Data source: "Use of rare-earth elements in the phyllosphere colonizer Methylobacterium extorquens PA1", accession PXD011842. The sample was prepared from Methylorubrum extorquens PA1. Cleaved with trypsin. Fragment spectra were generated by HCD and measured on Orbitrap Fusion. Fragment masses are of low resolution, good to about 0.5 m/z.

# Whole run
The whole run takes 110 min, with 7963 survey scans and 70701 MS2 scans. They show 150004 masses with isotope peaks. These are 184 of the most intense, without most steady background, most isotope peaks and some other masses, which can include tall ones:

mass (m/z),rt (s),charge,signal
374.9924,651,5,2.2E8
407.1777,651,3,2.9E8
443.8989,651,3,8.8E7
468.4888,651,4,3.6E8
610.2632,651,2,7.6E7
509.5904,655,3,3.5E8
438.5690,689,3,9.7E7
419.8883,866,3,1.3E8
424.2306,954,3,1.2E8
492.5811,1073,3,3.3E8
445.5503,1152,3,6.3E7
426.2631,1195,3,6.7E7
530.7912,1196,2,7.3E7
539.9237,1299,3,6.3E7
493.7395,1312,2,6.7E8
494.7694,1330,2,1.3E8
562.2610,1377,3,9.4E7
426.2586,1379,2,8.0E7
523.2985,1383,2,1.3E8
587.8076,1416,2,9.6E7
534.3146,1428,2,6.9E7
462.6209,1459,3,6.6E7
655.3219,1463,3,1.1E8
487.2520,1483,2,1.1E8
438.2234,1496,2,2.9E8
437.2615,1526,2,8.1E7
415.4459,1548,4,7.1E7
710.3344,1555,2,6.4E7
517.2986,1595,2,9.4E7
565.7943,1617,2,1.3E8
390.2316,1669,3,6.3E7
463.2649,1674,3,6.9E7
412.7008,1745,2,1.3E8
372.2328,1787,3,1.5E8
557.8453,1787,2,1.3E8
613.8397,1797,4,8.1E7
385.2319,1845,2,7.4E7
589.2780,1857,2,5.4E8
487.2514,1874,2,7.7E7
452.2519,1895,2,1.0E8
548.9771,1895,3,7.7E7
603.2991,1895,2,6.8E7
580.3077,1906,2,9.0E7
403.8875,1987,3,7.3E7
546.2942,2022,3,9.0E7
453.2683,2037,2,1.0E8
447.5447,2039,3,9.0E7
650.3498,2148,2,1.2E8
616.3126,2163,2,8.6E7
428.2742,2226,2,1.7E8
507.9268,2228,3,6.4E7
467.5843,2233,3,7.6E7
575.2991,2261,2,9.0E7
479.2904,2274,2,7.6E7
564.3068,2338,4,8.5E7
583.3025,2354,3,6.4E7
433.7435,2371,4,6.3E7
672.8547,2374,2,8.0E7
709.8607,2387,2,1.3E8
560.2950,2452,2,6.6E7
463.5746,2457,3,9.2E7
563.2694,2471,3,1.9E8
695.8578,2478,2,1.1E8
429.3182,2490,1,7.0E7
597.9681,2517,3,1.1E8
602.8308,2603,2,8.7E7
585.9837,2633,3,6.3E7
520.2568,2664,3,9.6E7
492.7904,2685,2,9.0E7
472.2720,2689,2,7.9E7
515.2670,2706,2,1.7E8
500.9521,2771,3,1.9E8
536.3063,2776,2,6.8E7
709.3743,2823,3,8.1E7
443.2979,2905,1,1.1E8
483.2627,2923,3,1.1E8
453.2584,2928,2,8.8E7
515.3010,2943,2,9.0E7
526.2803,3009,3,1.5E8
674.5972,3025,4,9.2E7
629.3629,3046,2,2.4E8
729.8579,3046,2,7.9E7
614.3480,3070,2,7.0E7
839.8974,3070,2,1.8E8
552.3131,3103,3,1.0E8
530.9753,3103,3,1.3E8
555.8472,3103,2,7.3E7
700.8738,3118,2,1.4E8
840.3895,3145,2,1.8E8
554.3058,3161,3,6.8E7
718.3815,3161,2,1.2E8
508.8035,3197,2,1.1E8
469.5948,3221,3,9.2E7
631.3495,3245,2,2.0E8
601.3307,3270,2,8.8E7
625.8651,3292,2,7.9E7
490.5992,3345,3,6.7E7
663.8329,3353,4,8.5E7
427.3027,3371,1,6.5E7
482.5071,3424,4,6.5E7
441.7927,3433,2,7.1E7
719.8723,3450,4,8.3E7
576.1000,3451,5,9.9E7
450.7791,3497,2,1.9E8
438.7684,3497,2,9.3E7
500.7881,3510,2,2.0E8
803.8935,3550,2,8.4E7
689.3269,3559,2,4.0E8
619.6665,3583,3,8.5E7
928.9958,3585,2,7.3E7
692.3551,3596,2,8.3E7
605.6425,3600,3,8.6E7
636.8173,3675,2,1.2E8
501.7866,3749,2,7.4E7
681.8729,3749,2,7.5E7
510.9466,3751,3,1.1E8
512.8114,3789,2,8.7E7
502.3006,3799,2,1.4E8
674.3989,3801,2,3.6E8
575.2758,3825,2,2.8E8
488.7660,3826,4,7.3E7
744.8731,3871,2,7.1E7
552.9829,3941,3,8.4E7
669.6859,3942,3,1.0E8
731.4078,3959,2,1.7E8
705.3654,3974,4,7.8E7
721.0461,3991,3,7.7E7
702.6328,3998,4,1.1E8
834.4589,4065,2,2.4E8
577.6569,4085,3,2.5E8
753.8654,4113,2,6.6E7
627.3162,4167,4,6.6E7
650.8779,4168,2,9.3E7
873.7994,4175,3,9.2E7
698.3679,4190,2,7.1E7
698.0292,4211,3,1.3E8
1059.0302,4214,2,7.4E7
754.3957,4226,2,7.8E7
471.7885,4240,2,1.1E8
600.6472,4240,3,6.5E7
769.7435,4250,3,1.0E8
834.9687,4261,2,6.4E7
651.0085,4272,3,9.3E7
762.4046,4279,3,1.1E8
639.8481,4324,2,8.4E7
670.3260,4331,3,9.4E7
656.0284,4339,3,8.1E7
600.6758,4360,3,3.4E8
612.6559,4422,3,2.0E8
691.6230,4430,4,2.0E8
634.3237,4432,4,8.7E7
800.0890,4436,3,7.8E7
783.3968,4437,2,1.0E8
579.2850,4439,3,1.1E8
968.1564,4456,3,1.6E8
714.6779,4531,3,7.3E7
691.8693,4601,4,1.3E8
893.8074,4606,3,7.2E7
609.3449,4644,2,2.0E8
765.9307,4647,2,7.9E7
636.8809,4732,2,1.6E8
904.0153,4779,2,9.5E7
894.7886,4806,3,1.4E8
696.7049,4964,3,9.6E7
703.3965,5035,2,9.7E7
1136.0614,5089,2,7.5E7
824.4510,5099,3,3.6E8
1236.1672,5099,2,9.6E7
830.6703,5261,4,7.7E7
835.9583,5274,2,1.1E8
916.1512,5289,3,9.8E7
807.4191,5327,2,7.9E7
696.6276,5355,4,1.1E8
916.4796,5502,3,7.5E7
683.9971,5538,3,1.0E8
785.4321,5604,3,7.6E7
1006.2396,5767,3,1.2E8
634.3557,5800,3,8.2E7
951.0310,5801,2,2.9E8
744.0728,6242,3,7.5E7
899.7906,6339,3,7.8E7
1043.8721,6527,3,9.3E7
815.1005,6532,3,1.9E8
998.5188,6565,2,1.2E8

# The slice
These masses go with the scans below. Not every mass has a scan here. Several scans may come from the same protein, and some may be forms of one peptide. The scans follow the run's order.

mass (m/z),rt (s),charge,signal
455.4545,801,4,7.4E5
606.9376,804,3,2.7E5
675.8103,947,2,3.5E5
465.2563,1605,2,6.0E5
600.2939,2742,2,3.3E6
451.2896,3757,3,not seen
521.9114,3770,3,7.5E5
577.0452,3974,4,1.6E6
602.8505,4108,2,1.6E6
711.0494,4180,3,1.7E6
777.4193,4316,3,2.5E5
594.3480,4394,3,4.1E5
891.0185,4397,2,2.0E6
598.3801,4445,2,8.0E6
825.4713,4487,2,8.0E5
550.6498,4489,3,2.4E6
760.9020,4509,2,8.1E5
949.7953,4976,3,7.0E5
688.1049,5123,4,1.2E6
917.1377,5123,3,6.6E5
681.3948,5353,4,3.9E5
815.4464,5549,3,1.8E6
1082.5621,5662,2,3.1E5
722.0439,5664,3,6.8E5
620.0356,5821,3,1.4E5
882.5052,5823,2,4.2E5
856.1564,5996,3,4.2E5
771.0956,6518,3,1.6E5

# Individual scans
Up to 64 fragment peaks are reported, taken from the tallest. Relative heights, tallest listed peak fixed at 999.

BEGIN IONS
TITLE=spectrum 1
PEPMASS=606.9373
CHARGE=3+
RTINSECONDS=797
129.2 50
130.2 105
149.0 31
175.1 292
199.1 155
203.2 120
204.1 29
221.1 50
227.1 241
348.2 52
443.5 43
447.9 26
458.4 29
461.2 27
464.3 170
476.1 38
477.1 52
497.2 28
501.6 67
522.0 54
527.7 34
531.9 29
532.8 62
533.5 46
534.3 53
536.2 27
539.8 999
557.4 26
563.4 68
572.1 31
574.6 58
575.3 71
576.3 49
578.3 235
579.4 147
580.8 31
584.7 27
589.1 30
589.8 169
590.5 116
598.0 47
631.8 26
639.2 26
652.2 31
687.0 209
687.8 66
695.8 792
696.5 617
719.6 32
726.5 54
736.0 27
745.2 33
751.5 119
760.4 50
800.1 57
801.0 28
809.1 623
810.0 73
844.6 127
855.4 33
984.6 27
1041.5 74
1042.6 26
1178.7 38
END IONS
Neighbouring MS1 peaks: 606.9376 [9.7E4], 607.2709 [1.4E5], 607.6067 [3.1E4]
Best hit: MAPEPDHGEESYKGSGK 99%
Identified fragments: 129.2 is y1-H2O | 130.2 is y1-NH3 | 175.1 is a2 | 203.2 is b2 | 348.2 is y4 | 464.3 is y13+++ | 539.8 is y15+++ | 589.8 is y11++ | 687.0 is y13-H2O++ | 695.8 is y13++ | 726.5 is y7 | 751.5 is y14-H2O++ | 809.1 is y15++ | 844.6 is y16++ | 855.4 is y8 | 984.6 is y9 | 1041.5 is y10 | 1042.6 is y10 isotope | 1178.7 is y11

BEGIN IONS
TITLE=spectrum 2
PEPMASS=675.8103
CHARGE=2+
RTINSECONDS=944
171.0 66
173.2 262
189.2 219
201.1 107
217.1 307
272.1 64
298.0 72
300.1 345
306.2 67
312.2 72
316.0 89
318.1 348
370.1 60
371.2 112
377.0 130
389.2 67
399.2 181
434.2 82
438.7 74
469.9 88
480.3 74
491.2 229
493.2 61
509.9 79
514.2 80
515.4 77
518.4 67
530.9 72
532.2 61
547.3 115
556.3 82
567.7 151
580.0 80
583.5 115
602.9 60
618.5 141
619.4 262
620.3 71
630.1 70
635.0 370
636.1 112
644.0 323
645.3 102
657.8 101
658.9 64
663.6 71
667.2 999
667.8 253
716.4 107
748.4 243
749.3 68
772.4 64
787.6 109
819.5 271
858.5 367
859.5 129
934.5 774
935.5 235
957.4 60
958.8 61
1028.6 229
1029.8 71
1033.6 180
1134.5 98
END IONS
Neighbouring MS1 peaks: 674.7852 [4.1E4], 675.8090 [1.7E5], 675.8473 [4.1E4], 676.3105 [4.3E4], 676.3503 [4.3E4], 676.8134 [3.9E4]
Best hit: SETVDAEQGTSAR 99%
Identified fragments: 189.2 is a2 | 217.1 is b2 | 300.1 is b3-H2O | 318.1 is b3 | 389.2 is a4 | 399.2 is b4-H2O | 434.2 is y4 | 491.2 is y5 | 514.2 is b5-H2O | 532.2 is b5 | 567.7 is y11++ | 619.4 is y6 | 620.3 is y6 isotope | 667.2 is parent-H2O++ | 748.4 is y7 | 749.3 is y7 isotope | 819.5 is y8 | 934.5 is y9 | 935.5 is y9 isotope | 1033.6 is y10 | 1134.5 is y11

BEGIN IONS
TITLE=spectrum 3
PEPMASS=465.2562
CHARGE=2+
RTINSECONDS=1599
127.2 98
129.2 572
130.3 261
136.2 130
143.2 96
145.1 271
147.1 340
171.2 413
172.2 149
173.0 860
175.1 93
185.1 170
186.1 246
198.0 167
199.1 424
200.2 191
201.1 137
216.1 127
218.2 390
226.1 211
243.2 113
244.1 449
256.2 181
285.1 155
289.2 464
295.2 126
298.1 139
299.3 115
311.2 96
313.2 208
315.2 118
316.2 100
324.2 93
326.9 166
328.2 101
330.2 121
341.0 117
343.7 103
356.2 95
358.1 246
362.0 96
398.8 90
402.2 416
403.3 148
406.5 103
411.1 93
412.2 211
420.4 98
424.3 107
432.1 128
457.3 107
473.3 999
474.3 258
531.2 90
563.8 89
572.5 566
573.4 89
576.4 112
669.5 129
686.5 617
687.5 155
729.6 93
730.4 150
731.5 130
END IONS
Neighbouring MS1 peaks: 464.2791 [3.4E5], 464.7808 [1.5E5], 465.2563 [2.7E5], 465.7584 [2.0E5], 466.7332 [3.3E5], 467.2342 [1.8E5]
Best hit: DGANVAIAAK 99%
Identified fragments: 129.2 is y1-H2O | 145.1 is a2 | 147.1 is y1 | 173.0 is b2 | 216.1 is a3 | 218.2 is y2 | 226.1 is b3-H2O | 244.1 is b3 | 289.2 is y3 | 341.0 is b4-NH3 | 343.7 is y7++ | 358.1 is b4 | 402.2 is y4 | 403.3 is y4 isotope | 457.3 is b5 | 473.3 is y5 | 474.3 is y5 isotope | 572.5 is y6 | 573.4 is y6 isotope | 686.5 is y7 | 687.5 is y7 isotope

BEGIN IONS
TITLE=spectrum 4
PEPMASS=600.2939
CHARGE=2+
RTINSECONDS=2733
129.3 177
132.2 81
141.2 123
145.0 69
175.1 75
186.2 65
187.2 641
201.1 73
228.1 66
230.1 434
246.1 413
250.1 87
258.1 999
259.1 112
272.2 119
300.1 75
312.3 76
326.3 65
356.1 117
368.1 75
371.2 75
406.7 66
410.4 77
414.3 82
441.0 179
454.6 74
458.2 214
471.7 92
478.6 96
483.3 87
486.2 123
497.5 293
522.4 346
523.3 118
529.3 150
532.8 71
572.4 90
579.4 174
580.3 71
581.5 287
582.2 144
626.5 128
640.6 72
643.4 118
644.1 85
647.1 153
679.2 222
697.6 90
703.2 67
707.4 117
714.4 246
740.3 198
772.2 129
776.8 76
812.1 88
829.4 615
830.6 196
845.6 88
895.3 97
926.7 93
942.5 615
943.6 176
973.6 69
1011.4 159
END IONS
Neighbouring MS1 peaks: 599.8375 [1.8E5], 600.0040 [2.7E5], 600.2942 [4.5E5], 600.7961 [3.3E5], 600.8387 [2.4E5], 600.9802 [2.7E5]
Best hit: AWIDANAPDAR 99%
Identified fragments: 175.1 is y1 | 228.1 is y2-H2O | 230.1 is a2 | 246.1 is y2 | 258.1 is b2 | 371.2 is b3 | 458.2 is y4 | 471.7 is y9++ | 486.2 is b4 | 529.3 is y5 | 643.4 is y6 | 714.4 is y7 | 829.4 is y8 | 830.6 is y8 isotope | 942.5 is y9 | 943.6 is y9 isotope

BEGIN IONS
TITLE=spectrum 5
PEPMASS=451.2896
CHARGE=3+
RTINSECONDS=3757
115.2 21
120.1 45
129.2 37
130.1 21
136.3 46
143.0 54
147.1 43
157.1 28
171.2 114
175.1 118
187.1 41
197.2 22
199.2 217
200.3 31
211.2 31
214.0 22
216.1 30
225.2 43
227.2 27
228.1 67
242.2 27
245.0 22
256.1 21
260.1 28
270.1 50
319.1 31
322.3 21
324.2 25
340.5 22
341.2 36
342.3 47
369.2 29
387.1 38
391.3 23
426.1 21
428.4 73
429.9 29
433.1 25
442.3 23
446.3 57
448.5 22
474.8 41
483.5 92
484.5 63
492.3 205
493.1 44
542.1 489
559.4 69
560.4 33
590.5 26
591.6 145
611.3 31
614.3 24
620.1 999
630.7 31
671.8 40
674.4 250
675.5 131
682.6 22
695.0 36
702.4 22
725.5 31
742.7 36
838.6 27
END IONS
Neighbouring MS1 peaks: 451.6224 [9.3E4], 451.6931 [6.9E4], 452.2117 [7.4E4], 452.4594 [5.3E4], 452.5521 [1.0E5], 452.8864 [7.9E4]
Best hit: IGVVQIAGLVARR 99%
Identified fragments: 171.2 is b2 | 175.1 is y1 | 270.1 is b3 | 369.2 is b4 | 492.3 is y9++ | 542.1 is y10++ | 591.6 is y11++ | 614.3 is y5 | 620.1 is y12++

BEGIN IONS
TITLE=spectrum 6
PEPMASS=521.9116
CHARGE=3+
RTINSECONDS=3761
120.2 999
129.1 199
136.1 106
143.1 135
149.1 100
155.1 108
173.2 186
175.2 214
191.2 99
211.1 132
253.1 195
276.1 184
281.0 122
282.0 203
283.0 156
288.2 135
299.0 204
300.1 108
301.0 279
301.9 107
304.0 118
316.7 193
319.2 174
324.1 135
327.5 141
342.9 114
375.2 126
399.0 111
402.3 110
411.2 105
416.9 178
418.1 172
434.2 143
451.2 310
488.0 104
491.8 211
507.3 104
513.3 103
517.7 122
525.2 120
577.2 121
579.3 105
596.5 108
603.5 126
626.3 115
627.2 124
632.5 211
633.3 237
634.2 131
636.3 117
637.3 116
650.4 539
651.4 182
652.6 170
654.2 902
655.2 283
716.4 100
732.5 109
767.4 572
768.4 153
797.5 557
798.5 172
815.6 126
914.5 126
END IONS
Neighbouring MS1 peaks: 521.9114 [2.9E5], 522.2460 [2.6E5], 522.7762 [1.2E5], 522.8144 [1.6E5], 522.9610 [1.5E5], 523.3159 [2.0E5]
Best hit: DHASNELFQAFER 99%
Identified fragments: 120.2 is imm(F) | 175.2 is y1 | 253.1 is b2 | 324.1 is b3 | 411.2 is b4 | 434.2 is y3-NH3 | 451.2 is y3 | 525.2 is b5 | 577.2 is y9++ | 633.3 is y5-NH3 | 636.3 is b6-H2O | 650.4 is y5 | 651.4 is y5 isotope | 654.2 is b6 | 655.2 is b6 isotope | 767.4 is b7 | 768.4 is b7 isotope | 797.5 is y6 | 798.5 is y6 isotope | 914.5 is b8

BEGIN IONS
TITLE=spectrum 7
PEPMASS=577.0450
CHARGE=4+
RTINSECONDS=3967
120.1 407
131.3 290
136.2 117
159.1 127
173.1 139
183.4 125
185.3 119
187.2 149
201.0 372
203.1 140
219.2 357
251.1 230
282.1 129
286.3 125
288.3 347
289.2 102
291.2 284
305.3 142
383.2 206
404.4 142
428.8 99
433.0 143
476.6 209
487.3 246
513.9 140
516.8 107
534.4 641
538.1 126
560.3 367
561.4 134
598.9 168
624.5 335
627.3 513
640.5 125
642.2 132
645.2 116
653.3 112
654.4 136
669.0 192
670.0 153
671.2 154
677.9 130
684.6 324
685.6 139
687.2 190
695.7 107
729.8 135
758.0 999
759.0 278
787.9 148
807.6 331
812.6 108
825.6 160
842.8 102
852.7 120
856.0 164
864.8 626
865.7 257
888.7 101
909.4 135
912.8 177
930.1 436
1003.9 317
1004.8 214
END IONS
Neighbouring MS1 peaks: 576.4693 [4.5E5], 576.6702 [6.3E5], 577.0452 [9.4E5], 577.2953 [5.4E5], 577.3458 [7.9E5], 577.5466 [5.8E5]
Best hit: ISVFMNVFDC[Carbamidomethyl]HVNRVPVSGK 99%
Identified fragments: 120.1 is imm(F) | 173.1 is a2 | 201.0 is b2 | 282.1 is b3-H2O | 291.2 is y3 | 428.8 is y8++ | 487.3 is y5 | 560.3 is b5-H2O | 561.4 is b5-H2O isotope | 627.3 is y11++ | 684.6 is y12++ | 758.0 is y13++ | 807.6 is y14++ | 864.8 is y15++ | 930.1 is y16++ | 1003.9 is y17++

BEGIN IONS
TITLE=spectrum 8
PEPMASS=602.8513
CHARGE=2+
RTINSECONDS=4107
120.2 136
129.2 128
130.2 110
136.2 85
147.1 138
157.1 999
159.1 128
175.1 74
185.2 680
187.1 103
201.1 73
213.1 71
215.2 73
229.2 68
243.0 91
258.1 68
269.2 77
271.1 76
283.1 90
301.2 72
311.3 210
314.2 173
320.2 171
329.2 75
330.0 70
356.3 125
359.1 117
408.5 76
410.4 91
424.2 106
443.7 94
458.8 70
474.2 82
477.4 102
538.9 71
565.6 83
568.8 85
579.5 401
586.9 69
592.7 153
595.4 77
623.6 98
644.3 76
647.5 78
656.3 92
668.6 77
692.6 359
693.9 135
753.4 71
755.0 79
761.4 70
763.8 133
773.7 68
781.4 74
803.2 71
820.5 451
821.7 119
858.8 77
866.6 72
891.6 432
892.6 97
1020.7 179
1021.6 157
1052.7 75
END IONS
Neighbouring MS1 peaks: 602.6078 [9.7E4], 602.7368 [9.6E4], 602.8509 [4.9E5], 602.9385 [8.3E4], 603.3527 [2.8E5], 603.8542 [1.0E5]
Best hit: ALEAGALGYVLK 99%
Identified fragments: 129.2 is y1-H2O | 136.2 is imm(Y) | 147.1 is y1 | 157.1 is a2 | 185.2 is b2 | 314.2 is b3 | 424.2 is b5-H2O | 579.5 is y5 | 692.6 is y6 | 820.5 is y8 | 821.7 is y8 isotope | 891.6 is y9 | 892.6 is y9 isotope | 1020.7 is y10

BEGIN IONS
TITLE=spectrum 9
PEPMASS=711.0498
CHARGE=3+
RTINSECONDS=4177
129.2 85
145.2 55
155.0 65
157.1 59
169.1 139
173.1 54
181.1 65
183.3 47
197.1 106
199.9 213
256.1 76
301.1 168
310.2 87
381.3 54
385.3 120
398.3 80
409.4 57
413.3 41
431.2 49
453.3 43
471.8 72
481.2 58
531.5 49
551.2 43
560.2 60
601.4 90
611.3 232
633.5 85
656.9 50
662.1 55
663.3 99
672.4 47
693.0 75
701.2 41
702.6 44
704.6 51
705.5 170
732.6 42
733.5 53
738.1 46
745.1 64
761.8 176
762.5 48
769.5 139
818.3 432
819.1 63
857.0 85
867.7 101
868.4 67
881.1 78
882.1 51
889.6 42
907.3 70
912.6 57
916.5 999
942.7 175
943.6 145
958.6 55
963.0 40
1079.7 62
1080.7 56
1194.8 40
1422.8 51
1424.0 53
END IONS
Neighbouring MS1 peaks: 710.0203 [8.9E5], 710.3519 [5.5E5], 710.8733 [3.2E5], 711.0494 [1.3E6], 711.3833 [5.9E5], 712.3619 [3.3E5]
Best hit: GAATPVLVIDDHPIVLQGC[Carbamidomethyl]R 99%
Identified fragments: 129.2 is b2 | 199.9 is b5++ or b3 | 301.1 is b4 | 398.3 is b5 | 611.3 is y16+++ | 633.5 is y5 | 705.5 is parent-H2O+++ | 732.6 is y6 | 761.8 is y13++ | 818.3 is y14++ | 867.7 is y15++ | 942.7 is y8 | 1079.7 is y9 | 1194.8 is y10 | 1422.8 is y12 | 1424.0 is y12 isotope

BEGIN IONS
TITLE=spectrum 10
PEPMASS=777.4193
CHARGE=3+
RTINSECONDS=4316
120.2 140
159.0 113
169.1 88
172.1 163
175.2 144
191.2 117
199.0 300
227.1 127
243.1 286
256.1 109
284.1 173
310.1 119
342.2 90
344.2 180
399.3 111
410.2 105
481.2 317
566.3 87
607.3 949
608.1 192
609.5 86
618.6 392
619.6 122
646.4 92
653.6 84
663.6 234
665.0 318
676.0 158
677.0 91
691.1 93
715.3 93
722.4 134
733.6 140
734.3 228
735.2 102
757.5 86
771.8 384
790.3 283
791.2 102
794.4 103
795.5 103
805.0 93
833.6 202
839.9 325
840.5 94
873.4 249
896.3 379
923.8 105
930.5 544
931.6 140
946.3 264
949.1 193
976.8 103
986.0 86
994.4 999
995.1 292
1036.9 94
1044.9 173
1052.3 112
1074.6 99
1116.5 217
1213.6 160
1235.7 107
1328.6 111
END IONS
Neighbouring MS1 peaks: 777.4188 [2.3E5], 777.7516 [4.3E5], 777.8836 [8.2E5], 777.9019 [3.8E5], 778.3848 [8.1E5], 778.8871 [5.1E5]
Best hit: [Carbamyl]-GAATPVLVIDDHPIVLQGC[Carbamidomethyl]RR 70% / something else 30%
Identified fragments: 172.1 is b2 | 175.2 is y1 | 243.1 is b3 | 344.2 is b4 | 608.1 is b12-H2O++ | 618.6 is y10++ | 653.6 is b7 | 676.0 is y11++ | 733.6 is y12++ | 790.3 is y13++ | 839.9 is y14++ | 896.3 is y15++ | 994.4 is y17++ | 1044.9 is y18++ | 1235.7 is y10

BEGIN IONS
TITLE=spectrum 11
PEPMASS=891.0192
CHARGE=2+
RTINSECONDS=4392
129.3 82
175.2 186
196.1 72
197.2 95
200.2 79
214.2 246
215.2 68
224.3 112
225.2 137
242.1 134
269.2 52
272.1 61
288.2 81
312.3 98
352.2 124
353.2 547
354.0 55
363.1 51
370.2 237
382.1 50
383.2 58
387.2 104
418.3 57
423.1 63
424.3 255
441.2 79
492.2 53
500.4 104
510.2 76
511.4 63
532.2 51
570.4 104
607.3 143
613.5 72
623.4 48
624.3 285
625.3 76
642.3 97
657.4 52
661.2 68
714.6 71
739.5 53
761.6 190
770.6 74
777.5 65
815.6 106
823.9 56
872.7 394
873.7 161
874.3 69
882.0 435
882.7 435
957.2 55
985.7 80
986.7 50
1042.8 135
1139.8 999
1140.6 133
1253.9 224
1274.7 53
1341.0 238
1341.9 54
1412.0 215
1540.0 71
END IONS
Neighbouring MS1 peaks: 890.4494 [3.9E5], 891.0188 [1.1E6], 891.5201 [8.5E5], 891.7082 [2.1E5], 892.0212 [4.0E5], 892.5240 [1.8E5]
Best hit: QIQASNPGLGTTIIVLR 99%
Identified fragments: 175.2 is y1 | 214.2 is a2 | 224.3 is b2-H2O | 225.2 is b2-NH3 | 242.1 is b2 | 288.2 is y2 | 352.2 is b3-H2O | 353.2 is b3-NH3 | 354.0 is b3-NH3 isotope | 370.2 is b3 | 387.2 is y3 | 423.1 is b4-H2O | 424.3 is b4-NH3 | 441.2 is b4 | 500.4 is y4 | 510.2 is b5-H2O | 570.4 is y11++ | 613.5 is y5 | 624.3 is b6-H2O | 642.3 is b6 | 714.6 is y6 | 739.5 is b7 | 761.6 is y15-H2O++ | 770.6 is y15++ | 815.6 is y7 | 872.7 is y8 | 873.7 is y8 isotope | 882.0 is parent-H2O++ | 985.7 is y9 | 986.7 is y9 isotope | 1042.8 is y10 | 1139.8 is y11 | 1140.6 is y11 isotope | 1253.9 is y12 | 1341.0 is y13 | 1341.9 is y13 isotope | 1412.0 is y14 | 1540.0 is y15

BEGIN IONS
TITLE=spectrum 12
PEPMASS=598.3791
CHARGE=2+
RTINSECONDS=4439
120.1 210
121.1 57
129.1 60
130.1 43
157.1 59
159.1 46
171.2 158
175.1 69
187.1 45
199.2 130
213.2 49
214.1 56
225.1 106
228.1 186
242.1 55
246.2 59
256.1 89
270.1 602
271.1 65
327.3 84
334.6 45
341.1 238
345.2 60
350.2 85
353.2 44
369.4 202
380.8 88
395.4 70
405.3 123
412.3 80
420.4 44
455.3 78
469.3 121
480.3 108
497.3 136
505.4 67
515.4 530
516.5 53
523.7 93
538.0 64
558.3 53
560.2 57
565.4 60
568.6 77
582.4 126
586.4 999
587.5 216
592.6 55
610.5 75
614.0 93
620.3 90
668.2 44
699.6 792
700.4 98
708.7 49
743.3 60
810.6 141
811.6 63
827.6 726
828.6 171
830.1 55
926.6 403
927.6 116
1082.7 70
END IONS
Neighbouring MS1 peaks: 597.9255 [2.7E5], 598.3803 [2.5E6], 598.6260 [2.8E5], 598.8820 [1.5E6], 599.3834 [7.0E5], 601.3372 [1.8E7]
Against scan 5, this peptide measures about 156.10 Da lighter. Shared peaks include scan 5's b2, b3, b4 and y1.
Best hit: IGVVQIAGLVAR 99%
Identified fragments: 157.1 is y1-H2O | 171.2 is b2 | 175.1 is y1 | 228.1 is y2-H2O | 246.2 is y2 | 270.1 is b3 | 327.3 is y3-H2O | 345.2 is y3 | 350.2 is y7++ | 369.4 is b4 | 469.3 is a5 | 480.3 is b5-NH3 | 497.3 is b5 | 515.4 is y5 | 516.5 is y5 isotope | 582.4 is a6 | 586.4 is y6 | 587.5 is y6 isotope | 610.5 is b6 | 699.6 is y7 | 810.6 is y8-NH3 | 811.6 is y8-NH3 isotope | 827.6 is y8 | 828.6 is y8 isotope | 926.6 is y9 | 927.6 is y9 isotope | 1082.7 is y11

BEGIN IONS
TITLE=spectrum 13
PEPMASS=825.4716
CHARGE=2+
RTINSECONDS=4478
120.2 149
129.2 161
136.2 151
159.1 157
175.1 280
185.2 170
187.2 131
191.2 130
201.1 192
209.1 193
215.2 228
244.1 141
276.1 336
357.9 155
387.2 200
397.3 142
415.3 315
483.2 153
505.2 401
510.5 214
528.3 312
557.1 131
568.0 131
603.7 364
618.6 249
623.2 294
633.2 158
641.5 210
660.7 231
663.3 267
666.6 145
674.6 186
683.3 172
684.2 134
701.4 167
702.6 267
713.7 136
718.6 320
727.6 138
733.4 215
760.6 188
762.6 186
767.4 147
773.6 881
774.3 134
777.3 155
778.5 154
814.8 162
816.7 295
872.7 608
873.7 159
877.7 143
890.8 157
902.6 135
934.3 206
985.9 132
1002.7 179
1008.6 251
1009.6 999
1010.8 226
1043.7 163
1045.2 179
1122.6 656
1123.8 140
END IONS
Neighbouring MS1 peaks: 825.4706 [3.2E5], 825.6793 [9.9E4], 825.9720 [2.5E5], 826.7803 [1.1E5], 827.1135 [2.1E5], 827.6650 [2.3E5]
Best hit: TLAELIHVAVTQAQR 99%
Identified fragments: 175.1 is y1 | 187.2 is a2 | 215.2 is b2 | 387.2 is a4 or y7++ | 397.3 is b4-H2O | 415.3 is b4 | 505.2 is y9++ | 528.3 is b5 | 603.7 is y5 | 618.6 is y11++ | 641.5 is b6 | 702.6 is y6 | 718.6 is y13++ | 760.6 is b7-H2O | 773.6 is y7 | 778.5 is b7 | 816.7 is parent-H2O++ | 872.7 is y8 | 873.7 is y8 isotope | 877.7 is b8 | 1009.6 is y9 | 1010.8 is y9 isotope | 1122.6 is y10 | 1123.8 is y10 isotope

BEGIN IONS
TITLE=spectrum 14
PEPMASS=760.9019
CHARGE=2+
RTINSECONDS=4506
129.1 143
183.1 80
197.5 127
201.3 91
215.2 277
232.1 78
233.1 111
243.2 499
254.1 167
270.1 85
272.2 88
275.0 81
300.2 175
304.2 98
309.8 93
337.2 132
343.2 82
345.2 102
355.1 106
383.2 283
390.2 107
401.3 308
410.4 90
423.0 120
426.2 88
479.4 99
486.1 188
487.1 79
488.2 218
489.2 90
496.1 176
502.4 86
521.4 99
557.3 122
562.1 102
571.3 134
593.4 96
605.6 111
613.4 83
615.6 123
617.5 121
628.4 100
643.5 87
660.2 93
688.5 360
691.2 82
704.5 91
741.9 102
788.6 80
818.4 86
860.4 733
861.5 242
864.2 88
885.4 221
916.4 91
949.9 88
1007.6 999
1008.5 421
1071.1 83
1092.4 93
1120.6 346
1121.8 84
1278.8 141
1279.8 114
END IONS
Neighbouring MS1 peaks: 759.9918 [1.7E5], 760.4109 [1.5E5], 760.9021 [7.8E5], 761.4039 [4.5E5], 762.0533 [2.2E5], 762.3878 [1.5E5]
Best hit: LEGTIFTAAEAIER 99%
Identified fragments: 215.2 is a2 | 243.2 is b2 | 272.2 is a3 | 300.2 is b3 | 304.2 is y2 | 383.2 is b4-H2O | 401.3 is b4 | 488.2 is y4 | 489.2 is y4 isotope | 617.5 is y5 | 643.5 is b6-H2O | 688.5 is y6 | 704.5 is y13++ | 860.4 is y8 | 861.5 is y8 isotope | 1007.6 is y9 | 1008.5 is y9 isotope | 1120.6 is y10 | 1278.8 is y12 | 1279.8 is y12 isotope

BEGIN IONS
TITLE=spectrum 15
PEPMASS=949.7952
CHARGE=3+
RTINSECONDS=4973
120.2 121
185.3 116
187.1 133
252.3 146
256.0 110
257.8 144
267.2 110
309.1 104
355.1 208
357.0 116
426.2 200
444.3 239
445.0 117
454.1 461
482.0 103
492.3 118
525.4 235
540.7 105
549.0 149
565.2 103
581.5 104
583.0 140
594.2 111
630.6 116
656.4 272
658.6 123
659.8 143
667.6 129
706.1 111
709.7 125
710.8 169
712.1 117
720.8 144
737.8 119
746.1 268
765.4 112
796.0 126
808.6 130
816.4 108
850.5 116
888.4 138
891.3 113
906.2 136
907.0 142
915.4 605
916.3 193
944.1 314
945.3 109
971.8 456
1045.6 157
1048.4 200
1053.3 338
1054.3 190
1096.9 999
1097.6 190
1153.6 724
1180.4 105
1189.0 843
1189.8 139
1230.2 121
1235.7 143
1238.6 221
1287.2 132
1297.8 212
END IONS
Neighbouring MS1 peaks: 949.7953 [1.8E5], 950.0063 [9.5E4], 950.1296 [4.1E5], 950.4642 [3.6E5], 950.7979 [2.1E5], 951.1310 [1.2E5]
Best hit: EGADVAISYLPDEQKDAEAVGNWIEK 99%
Identified fragments: 187.1 is b2 | 355.1 is b4-H2O | 454.1 is b5-H2O or b9++ | 656.4 is b7 | 888.4 is b9-H2O | 915.4 is y16++ | 944.1 is parent-H2O+++ | 971.8 is y17++ | 1045.6 is y9 | 1053.3 is y18++ | 1096.9 is y19++ | 1153.6 is y20++ | 1189.0 is y21++ | 1230.2 is b23++

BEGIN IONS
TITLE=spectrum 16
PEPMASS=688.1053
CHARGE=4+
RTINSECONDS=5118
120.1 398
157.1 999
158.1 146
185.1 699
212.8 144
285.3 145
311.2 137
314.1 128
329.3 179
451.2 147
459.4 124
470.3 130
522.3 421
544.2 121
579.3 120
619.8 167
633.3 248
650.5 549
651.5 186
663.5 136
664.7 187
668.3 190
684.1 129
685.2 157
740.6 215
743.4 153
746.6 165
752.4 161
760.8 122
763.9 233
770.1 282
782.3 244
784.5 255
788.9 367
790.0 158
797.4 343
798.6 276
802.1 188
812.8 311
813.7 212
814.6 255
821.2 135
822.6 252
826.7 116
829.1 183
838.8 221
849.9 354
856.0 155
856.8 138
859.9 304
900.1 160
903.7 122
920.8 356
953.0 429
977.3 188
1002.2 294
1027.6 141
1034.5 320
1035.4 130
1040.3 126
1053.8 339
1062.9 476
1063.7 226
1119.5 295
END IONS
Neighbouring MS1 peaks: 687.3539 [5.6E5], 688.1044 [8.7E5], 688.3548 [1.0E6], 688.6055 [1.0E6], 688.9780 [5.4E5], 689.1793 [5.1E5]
Relative to scan 6, this peptide measures about 1185.68 Da heavier. The peaks in common include that scan's y3, y5 and y6.
Best hit: ALEAGALGYVLKDHASNELFQAFER 99%
Identified fragments: 120.1 is imm(F) | 157.1 is a2 or y1-H2O | 185.1 is b2 | 314.1 is b3 | 451.2 is y3 | 522.3 is y4 | 633.3 is y5-NH3 | 650.5 is y5 | 746.6 is b15-H2O++ or y19+++ | 782.3 is y13++ | 797.4 is y6 | 812.8 is y22+++ | 856.0 is b17++ or y23+++ | 920.8 is b18++ | 977.3 is b19++ | 1034.5 is y17++ | 1062.9 is y18++ | 1119.5 is y19++

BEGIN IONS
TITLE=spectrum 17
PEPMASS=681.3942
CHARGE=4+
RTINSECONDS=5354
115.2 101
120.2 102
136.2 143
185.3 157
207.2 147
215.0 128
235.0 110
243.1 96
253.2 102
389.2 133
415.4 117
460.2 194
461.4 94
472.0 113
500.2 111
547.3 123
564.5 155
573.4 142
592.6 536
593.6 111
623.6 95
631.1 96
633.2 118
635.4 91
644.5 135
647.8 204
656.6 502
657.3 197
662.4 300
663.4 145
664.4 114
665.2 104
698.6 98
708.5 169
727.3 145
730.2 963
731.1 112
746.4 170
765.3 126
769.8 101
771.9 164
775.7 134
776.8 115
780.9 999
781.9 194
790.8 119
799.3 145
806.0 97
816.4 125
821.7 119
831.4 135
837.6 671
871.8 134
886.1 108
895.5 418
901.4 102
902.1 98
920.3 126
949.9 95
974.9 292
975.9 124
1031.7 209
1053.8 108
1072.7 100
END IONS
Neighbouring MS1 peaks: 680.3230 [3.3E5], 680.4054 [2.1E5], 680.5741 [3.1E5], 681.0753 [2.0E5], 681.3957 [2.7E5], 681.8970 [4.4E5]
Best hit: LRPPVVIC[Carbamidomethyl]DLTFQGSGLAGLALIRR 90%
Identified fragments: 120.2 is imm(F) | 253.2 is b2-NH3 | 592.6 is y12++ | 656.6 is y13++ | 662.4 is b6 | 663.4 is b6 isotope | 730.2 is y14++ | 775.7 is b7 | 780.9 is y15++ | 799.3 is b14++ | 974.9 is y18++

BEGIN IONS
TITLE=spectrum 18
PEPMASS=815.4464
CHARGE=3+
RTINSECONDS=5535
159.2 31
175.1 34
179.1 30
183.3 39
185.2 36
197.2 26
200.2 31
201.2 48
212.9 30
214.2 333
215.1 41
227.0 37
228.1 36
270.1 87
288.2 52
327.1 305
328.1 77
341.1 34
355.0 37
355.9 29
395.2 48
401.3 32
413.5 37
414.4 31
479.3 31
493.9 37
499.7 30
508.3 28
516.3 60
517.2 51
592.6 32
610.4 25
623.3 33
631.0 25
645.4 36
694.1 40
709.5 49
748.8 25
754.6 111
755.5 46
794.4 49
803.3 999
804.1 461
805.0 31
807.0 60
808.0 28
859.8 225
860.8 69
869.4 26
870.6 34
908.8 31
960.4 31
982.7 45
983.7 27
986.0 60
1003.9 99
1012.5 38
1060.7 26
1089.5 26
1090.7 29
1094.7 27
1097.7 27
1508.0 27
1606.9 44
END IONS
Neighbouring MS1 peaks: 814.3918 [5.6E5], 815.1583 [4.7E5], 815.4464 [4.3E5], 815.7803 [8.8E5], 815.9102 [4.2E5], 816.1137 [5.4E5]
Best hit: VNLISTVLPPAELDLSHEPMLR 99%
Identified fragments: 175.1 is y1 | 197.2 is b2-NH3 | 214.2 is b2 | 270.1 is y2-H2O | 288.2 is y2 | 327.1 is b3 | 401.3 is y3-H2O | 516.3 is y4 | 610.4 is b6-H2O | 645.4 is y5 | 709.5 is b7-H2O | 754.6 is y13++ | 803.3 is y14++ | 859.8 is y15++ | 869.4 is y7 | 1097.7 is y9

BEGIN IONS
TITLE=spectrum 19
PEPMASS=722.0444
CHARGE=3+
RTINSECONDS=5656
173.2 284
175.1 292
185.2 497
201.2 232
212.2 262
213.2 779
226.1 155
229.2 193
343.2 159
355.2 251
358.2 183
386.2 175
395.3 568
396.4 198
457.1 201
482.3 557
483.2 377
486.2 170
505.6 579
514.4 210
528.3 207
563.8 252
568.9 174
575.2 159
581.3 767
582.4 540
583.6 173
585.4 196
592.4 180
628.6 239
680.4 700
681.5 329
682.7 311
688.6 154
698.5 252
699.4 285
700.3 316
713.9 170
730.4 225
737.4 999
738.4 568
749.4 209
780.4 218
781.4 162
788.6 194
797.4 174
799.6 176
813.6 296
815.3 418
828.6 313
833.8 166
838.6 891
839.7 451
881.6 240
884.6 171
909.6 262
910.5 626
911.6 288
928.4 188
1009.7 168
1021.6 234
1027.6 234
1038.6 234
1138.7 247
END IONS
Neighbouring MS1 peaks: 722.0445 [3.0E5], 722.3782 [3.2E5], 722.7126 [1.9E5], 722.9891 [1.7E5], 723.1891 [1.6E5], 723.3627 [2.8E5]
Best hit: VLEDAGIETVVEATGVVSGYR 99%
Identified fragments: 175.1 is y1 | 185.2 is a2 | 213.2 is b2 | 395.3 is y3 | 396.4 is y3 isotope | 482.3 is y4 | 514.4 is b10++ | 528.3 is b5 | 563.8 is b11++ | 581.3 is y5 | 585.4 is b6 | 628.6 is b12++ | 680.4 is y6 | 681.5 is y6 isotope | 698.5 is b7 | 737.4 is y7 | 738.4 is y7 isotope | 838.6 is y8 | 839.7 is y8 isotope | 909.6 is y9 | 910.5 is b9-H2O | 911.6 is b9-H2O isotope | 928.4 is b9 | 1021.6 is y10-NH3 | 1027.6 is b10 | 1038.6 is y10

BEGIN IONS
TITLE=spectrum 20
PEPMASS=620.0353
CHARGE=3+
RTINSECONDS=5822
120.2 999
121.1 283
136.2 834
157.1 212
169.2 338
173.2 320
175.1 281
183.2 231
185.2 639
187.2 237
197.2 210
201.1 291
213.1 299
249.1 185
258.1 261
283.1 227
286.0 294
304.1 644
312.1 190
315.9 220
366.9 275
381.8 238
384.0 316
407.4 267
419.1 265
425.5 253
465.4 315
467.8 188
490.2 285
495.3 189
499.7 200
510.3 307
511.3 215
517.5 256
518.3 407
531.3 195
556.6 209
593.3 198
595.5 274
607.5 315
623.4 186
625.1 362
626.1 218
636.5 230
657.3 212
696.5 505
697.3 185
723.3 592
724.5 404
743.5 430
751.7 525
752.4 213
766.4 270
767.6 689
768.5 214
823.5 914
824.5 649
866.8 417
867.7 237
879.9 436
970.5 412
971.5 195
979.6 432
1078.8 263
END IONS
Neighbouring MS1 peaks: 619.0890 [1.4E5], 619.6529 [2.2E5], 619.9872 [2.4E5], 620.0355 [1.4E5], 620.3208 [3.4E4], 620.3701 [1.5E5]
Best hit: VGEAGPVGLVIVATGLLHR 99%
Identified fragments: 157.1 is b2 | 175.1 is y1 | 312.1 is y2 | 407.4 is y3-H2O | 425.5 is y3 | 595.5 is y5 | 625.1 is y12++ | 696.5 is y6 | 697.3 is y6 isotope | 723.3 is y14++ | 751.7 is y15++ | 767.6 is y7 | 768.5 is y7 isotope | 866.8 is y8 | 867.7 is y8 isotope | 879.9 is y18++ or b10 | 979.6 is y9 | 1078.8 is y10

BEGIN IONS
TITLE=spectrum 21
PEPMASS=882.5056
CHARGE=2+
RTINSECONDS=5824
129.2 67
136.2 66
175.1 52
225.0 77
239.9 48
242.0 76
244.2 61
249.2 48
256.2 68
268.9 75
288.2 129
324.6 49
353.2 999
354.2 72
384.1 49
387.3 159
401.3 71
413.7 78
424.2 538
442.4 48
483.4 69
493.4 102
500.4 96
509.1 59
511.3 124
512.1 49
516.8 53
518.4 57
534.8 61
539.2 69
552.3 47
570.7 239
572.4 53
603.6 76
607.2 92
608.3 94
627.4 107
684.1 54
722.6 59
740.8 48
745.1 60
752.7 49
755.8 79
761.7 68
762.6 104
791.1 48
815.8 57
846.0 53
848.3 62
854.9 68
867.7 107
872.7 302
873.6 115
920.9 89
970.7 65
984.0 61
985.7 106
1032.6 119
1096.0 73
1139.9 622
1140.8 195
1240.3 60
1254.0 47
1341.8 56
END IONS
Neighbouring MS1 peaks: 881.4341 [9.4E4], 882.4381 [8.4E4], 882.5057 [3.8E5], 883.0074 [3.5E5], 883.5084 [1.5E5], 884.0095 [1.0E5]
Compared with scan 11, this peptide measures about 17.03 Da lighter. Shared peaks include scan 11's y1, y2, y3, y4, y8, y9, y11 and y11++. Shifted by that mass: scan 11's b2 to 225.0, b3 to 353.2, b4 to 424.2.
Best hit: [Gln->pyro-Glu]-QIQASNPGLGTTIIVLR 99%
Identified fragments: 175.1 is y1 | 225.0 is b2 | 288.2 is y2 | 353.2 is b3 | 354.2 is b3 isotope | 387.3 is y3 | 424.2 is b4 | 493.4 is y9++ or b5-H2O | 500.4 is y4 | 511.3 is b5 | 570.7 is y11++ | 607.2 is b6-H2O | 608.3 is b6-NH3 | 627.4 is y12++ | 872.7 is y8 | 985.7 is y9 | 1032.6 is b11-H2O | 1139.9 is y11 | 1140.8 is y11 isotope

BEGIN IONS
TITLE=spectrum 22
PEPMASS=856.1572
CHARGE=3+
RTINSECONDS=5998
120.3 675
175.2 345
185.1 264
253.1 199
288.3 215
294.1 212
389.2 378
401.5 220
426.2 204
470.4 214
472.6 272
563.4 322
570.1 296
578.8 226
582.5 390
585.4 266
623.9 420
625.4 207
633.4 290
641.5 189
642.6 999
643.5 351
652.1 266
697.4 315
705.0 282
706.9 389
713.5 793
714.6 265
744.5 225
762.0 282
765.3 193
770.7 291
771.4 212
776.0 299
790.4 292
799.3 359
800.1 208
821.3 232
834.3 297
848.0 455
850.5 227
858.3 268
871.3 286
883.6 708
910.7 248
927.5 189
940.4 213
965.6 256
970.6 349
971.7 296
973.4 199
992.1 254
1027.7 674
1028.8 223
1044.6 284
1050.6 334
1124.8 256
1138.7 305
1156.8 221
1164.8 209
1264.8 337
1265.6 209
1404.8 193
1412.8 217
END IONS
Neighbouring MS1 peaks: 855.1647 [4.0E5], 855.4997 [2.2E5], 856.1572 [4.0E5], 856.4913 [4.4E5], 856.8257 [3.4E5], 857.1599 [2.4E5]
Relative to scan 17, this peptide measures about 156.10 Da lighter. The peaks in common include scan 17's b14++. Moved by the same mass, divided by the ion's charge: scan 17's y13++ to 578.8 (y12++ here), y14++ to 652.1 (y13++ here).
Best hit: LRPPVVIC[Carbamidomethyl]DLTFQGSGLAGLALIR 99%
Identified fragments: 120.3 is imm(F) | 175.2 is y1 | 253.1 is b2-NH3 | 288.3 is y2 | 563.4 is b5 | 578.8 is y12++ | 582.5 is b10++ | 585.4 is y5 | 625.4 is y6-NH3 | 642.6 is y6 | 643.5 is y6 isotope | 652.1 is y13++ | 706.9 is b12++ | 713.5 is y7 | 714.6 is y7 isotope | 770.7 is b13++ | 799.3 is b14++ | 850.5 is parent-H2O+++ | 871.3 is b16++ | 883.6 is y9 | 927.5 is b17++ | 970.6 is y10 | 1027.7 is y11 | 1028.8 is y11 isotope | 1050.6 is b9 | 1264.8 is b11 | 1265.6 is b11 isotope

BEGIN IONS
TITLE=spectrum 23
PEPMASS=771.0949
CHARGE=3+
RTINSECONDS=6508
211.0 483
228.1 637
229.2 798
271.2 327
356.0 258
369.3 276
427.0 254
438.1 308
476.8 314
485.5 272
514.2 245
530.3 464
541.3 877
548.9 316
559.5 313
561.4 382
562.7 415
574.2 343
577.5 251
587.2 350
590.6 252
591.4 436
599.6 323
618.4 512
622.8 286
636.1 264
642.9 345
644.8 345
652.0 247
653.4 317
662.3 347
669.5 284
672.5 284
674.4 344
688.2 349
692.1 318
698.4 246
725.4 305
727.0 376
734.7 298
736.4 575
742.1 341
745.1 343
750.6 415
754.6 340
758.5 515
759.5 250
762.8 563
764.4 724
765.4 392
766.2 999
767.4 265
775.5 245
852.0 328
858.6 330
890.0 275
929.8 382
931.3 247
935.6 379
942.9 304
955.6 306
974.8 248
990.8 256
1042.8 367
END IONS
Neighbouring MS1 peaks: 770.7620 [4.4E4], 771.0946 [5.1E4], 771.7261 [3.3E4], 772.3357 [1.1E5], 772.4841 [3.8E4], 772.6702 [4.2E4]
Best hit: unidentified

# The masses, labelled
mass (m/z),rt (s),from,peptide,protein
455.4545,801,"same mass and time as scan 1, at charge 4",MAPEPDHGEESYKGSGK,SDR family oxidoreductase (A0AAX3WCW7)
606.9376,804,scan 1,MAPEPDHGEESYKGSGK,SDR family oxidoreductase (A0AAX3WCW7)
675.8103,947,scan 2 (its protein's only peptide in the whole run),SETVDAEQGTSAR,xerC (rests on one peptide)
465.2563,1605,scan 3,DGANVAIAAK,Short-chain dehydrogenase/reductase SDR (A0A2N9AN17)
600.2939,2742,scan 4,AWIDANAPDAR,Uncharacterized protein (A0A1S1PE65)
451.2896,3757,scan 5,IGVVQIAGLVARR,psd
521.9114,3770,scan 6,DHASNELFQAFER,mxcE
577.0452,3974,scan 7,ISVFMNVFDC[Carbamidomethyl]HVNRVPVSGK,psd
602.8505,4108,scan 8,ALEAGALGYVLK,mxcE
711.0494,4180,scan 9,GAATPVLVIDDHPIVLQGC[Carbamidomethyl]R,mxcE
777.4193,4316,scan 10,[Carbamyl]-GAATPVLVIDDHPIVLQGC[Carbamidomethyl]RR (uncertain),"mxcE, if the peptide is right"
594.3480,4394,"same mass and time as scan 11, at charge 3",QIQASNPGLGTTIIVLR,Uncharacterized protein (A0A1S1PE65)
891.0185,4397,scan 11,QIQASNPGLGTTIIVLR,Uncharacterized protein (A0A1S1PE65)
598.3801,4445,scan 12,IGVVQIAGLVAR,psd
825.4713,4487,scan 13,TLAELIHVAVTQAQR,mxcE
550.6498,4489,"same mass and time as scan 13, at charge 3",TLAELIHVAVTQAQR,mxcE
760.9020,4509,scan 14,LEGTIFTAAEAIER,Short-chain dehydrogenase/reductase SDR (A0A2N9AN17)
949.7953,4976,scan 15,EGADVAISYLPDEQKDAEAVGNWIEK,SDR family oxidoreductase (A0AAX3WCW7)
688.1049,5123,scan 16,ALEAGALGYVLKDHASNELFQAFER,mxcE
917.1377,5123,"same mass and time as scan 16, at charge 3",ALEAGALGYVLKDHASNELFQAFER,mxcE
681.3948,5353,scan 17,LRPPVVIC[Carbamidomethyl]DLTFQGSGLAGLALIRR,mxcE
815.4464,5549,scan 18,VNLISTVLPPAELDLSHEPMLR,psd
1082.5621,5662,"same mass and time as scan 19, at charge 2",VLEDAGIETVVEATGVVSGYR,mxcE
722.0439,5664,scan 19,VLEDAGIETVVEATGVVSGYR,mxcE
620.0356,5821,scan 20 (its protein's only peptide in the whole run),VGEAGPVGLVIVATGLLHR,SDR family NAD(P)-dependent oxidoreductase (A0AAX3WII9) (rests on one peptide)
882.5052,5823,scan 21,[Gln->pyro-Glu]-QIQASNPGLGTTIIVLR,Uncharacterized protein (A0A1S1PE65)
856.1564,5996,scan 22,LRPPVVIC[Carbamidomethyl]DLTFQGSGLAGLALIR,mxcE
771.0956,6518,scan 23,unlabelled,-

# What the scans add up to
- Scans 1 and 15: 2 peptides of SDR family oxidoreductase (KEC54_23560, A0AAX3WCW7, Methylorubrum extorquens). These scans cover residues 27-43 and 69-94 of its 290 residues.
- Scans 3 and 14: 2 peptides of Short-chain dehydrogenase/reductase SDR (TK0001_1938, A0A2N9AN17, Methylorubrum extorquens). These scans cover residues 28-37 and 45-58 of its 284 residues.
- Scans 4, 11 and 21: 2 peptides of Uncharacterized protein (BK022_00450, A0A1S1PE65, Methylorubrum extorquens). These scans cover residues 7-23 and 41-51 of its 103 residues.
- Scans 5, 7, 12 and 18: 4 peptides of Phosphatidylserine decarboxylase proenzyme (psd, B7KVN4, Methylorubrum extorquens). These scans cover residues 77-118 and 159-171 of its 236 residues.
- Scans 6, 8, 9, 13, 16, 17, 19 and 22: 8 peptides of Two component transcriptional regulator (mxcE, A0A2N9AJF2, Methylorubrum extorquens). These scans cover residues 17-36, 38-58, 63-87, 112-136 and 213-227 of its 229 residues. Scan 10 may belong here too.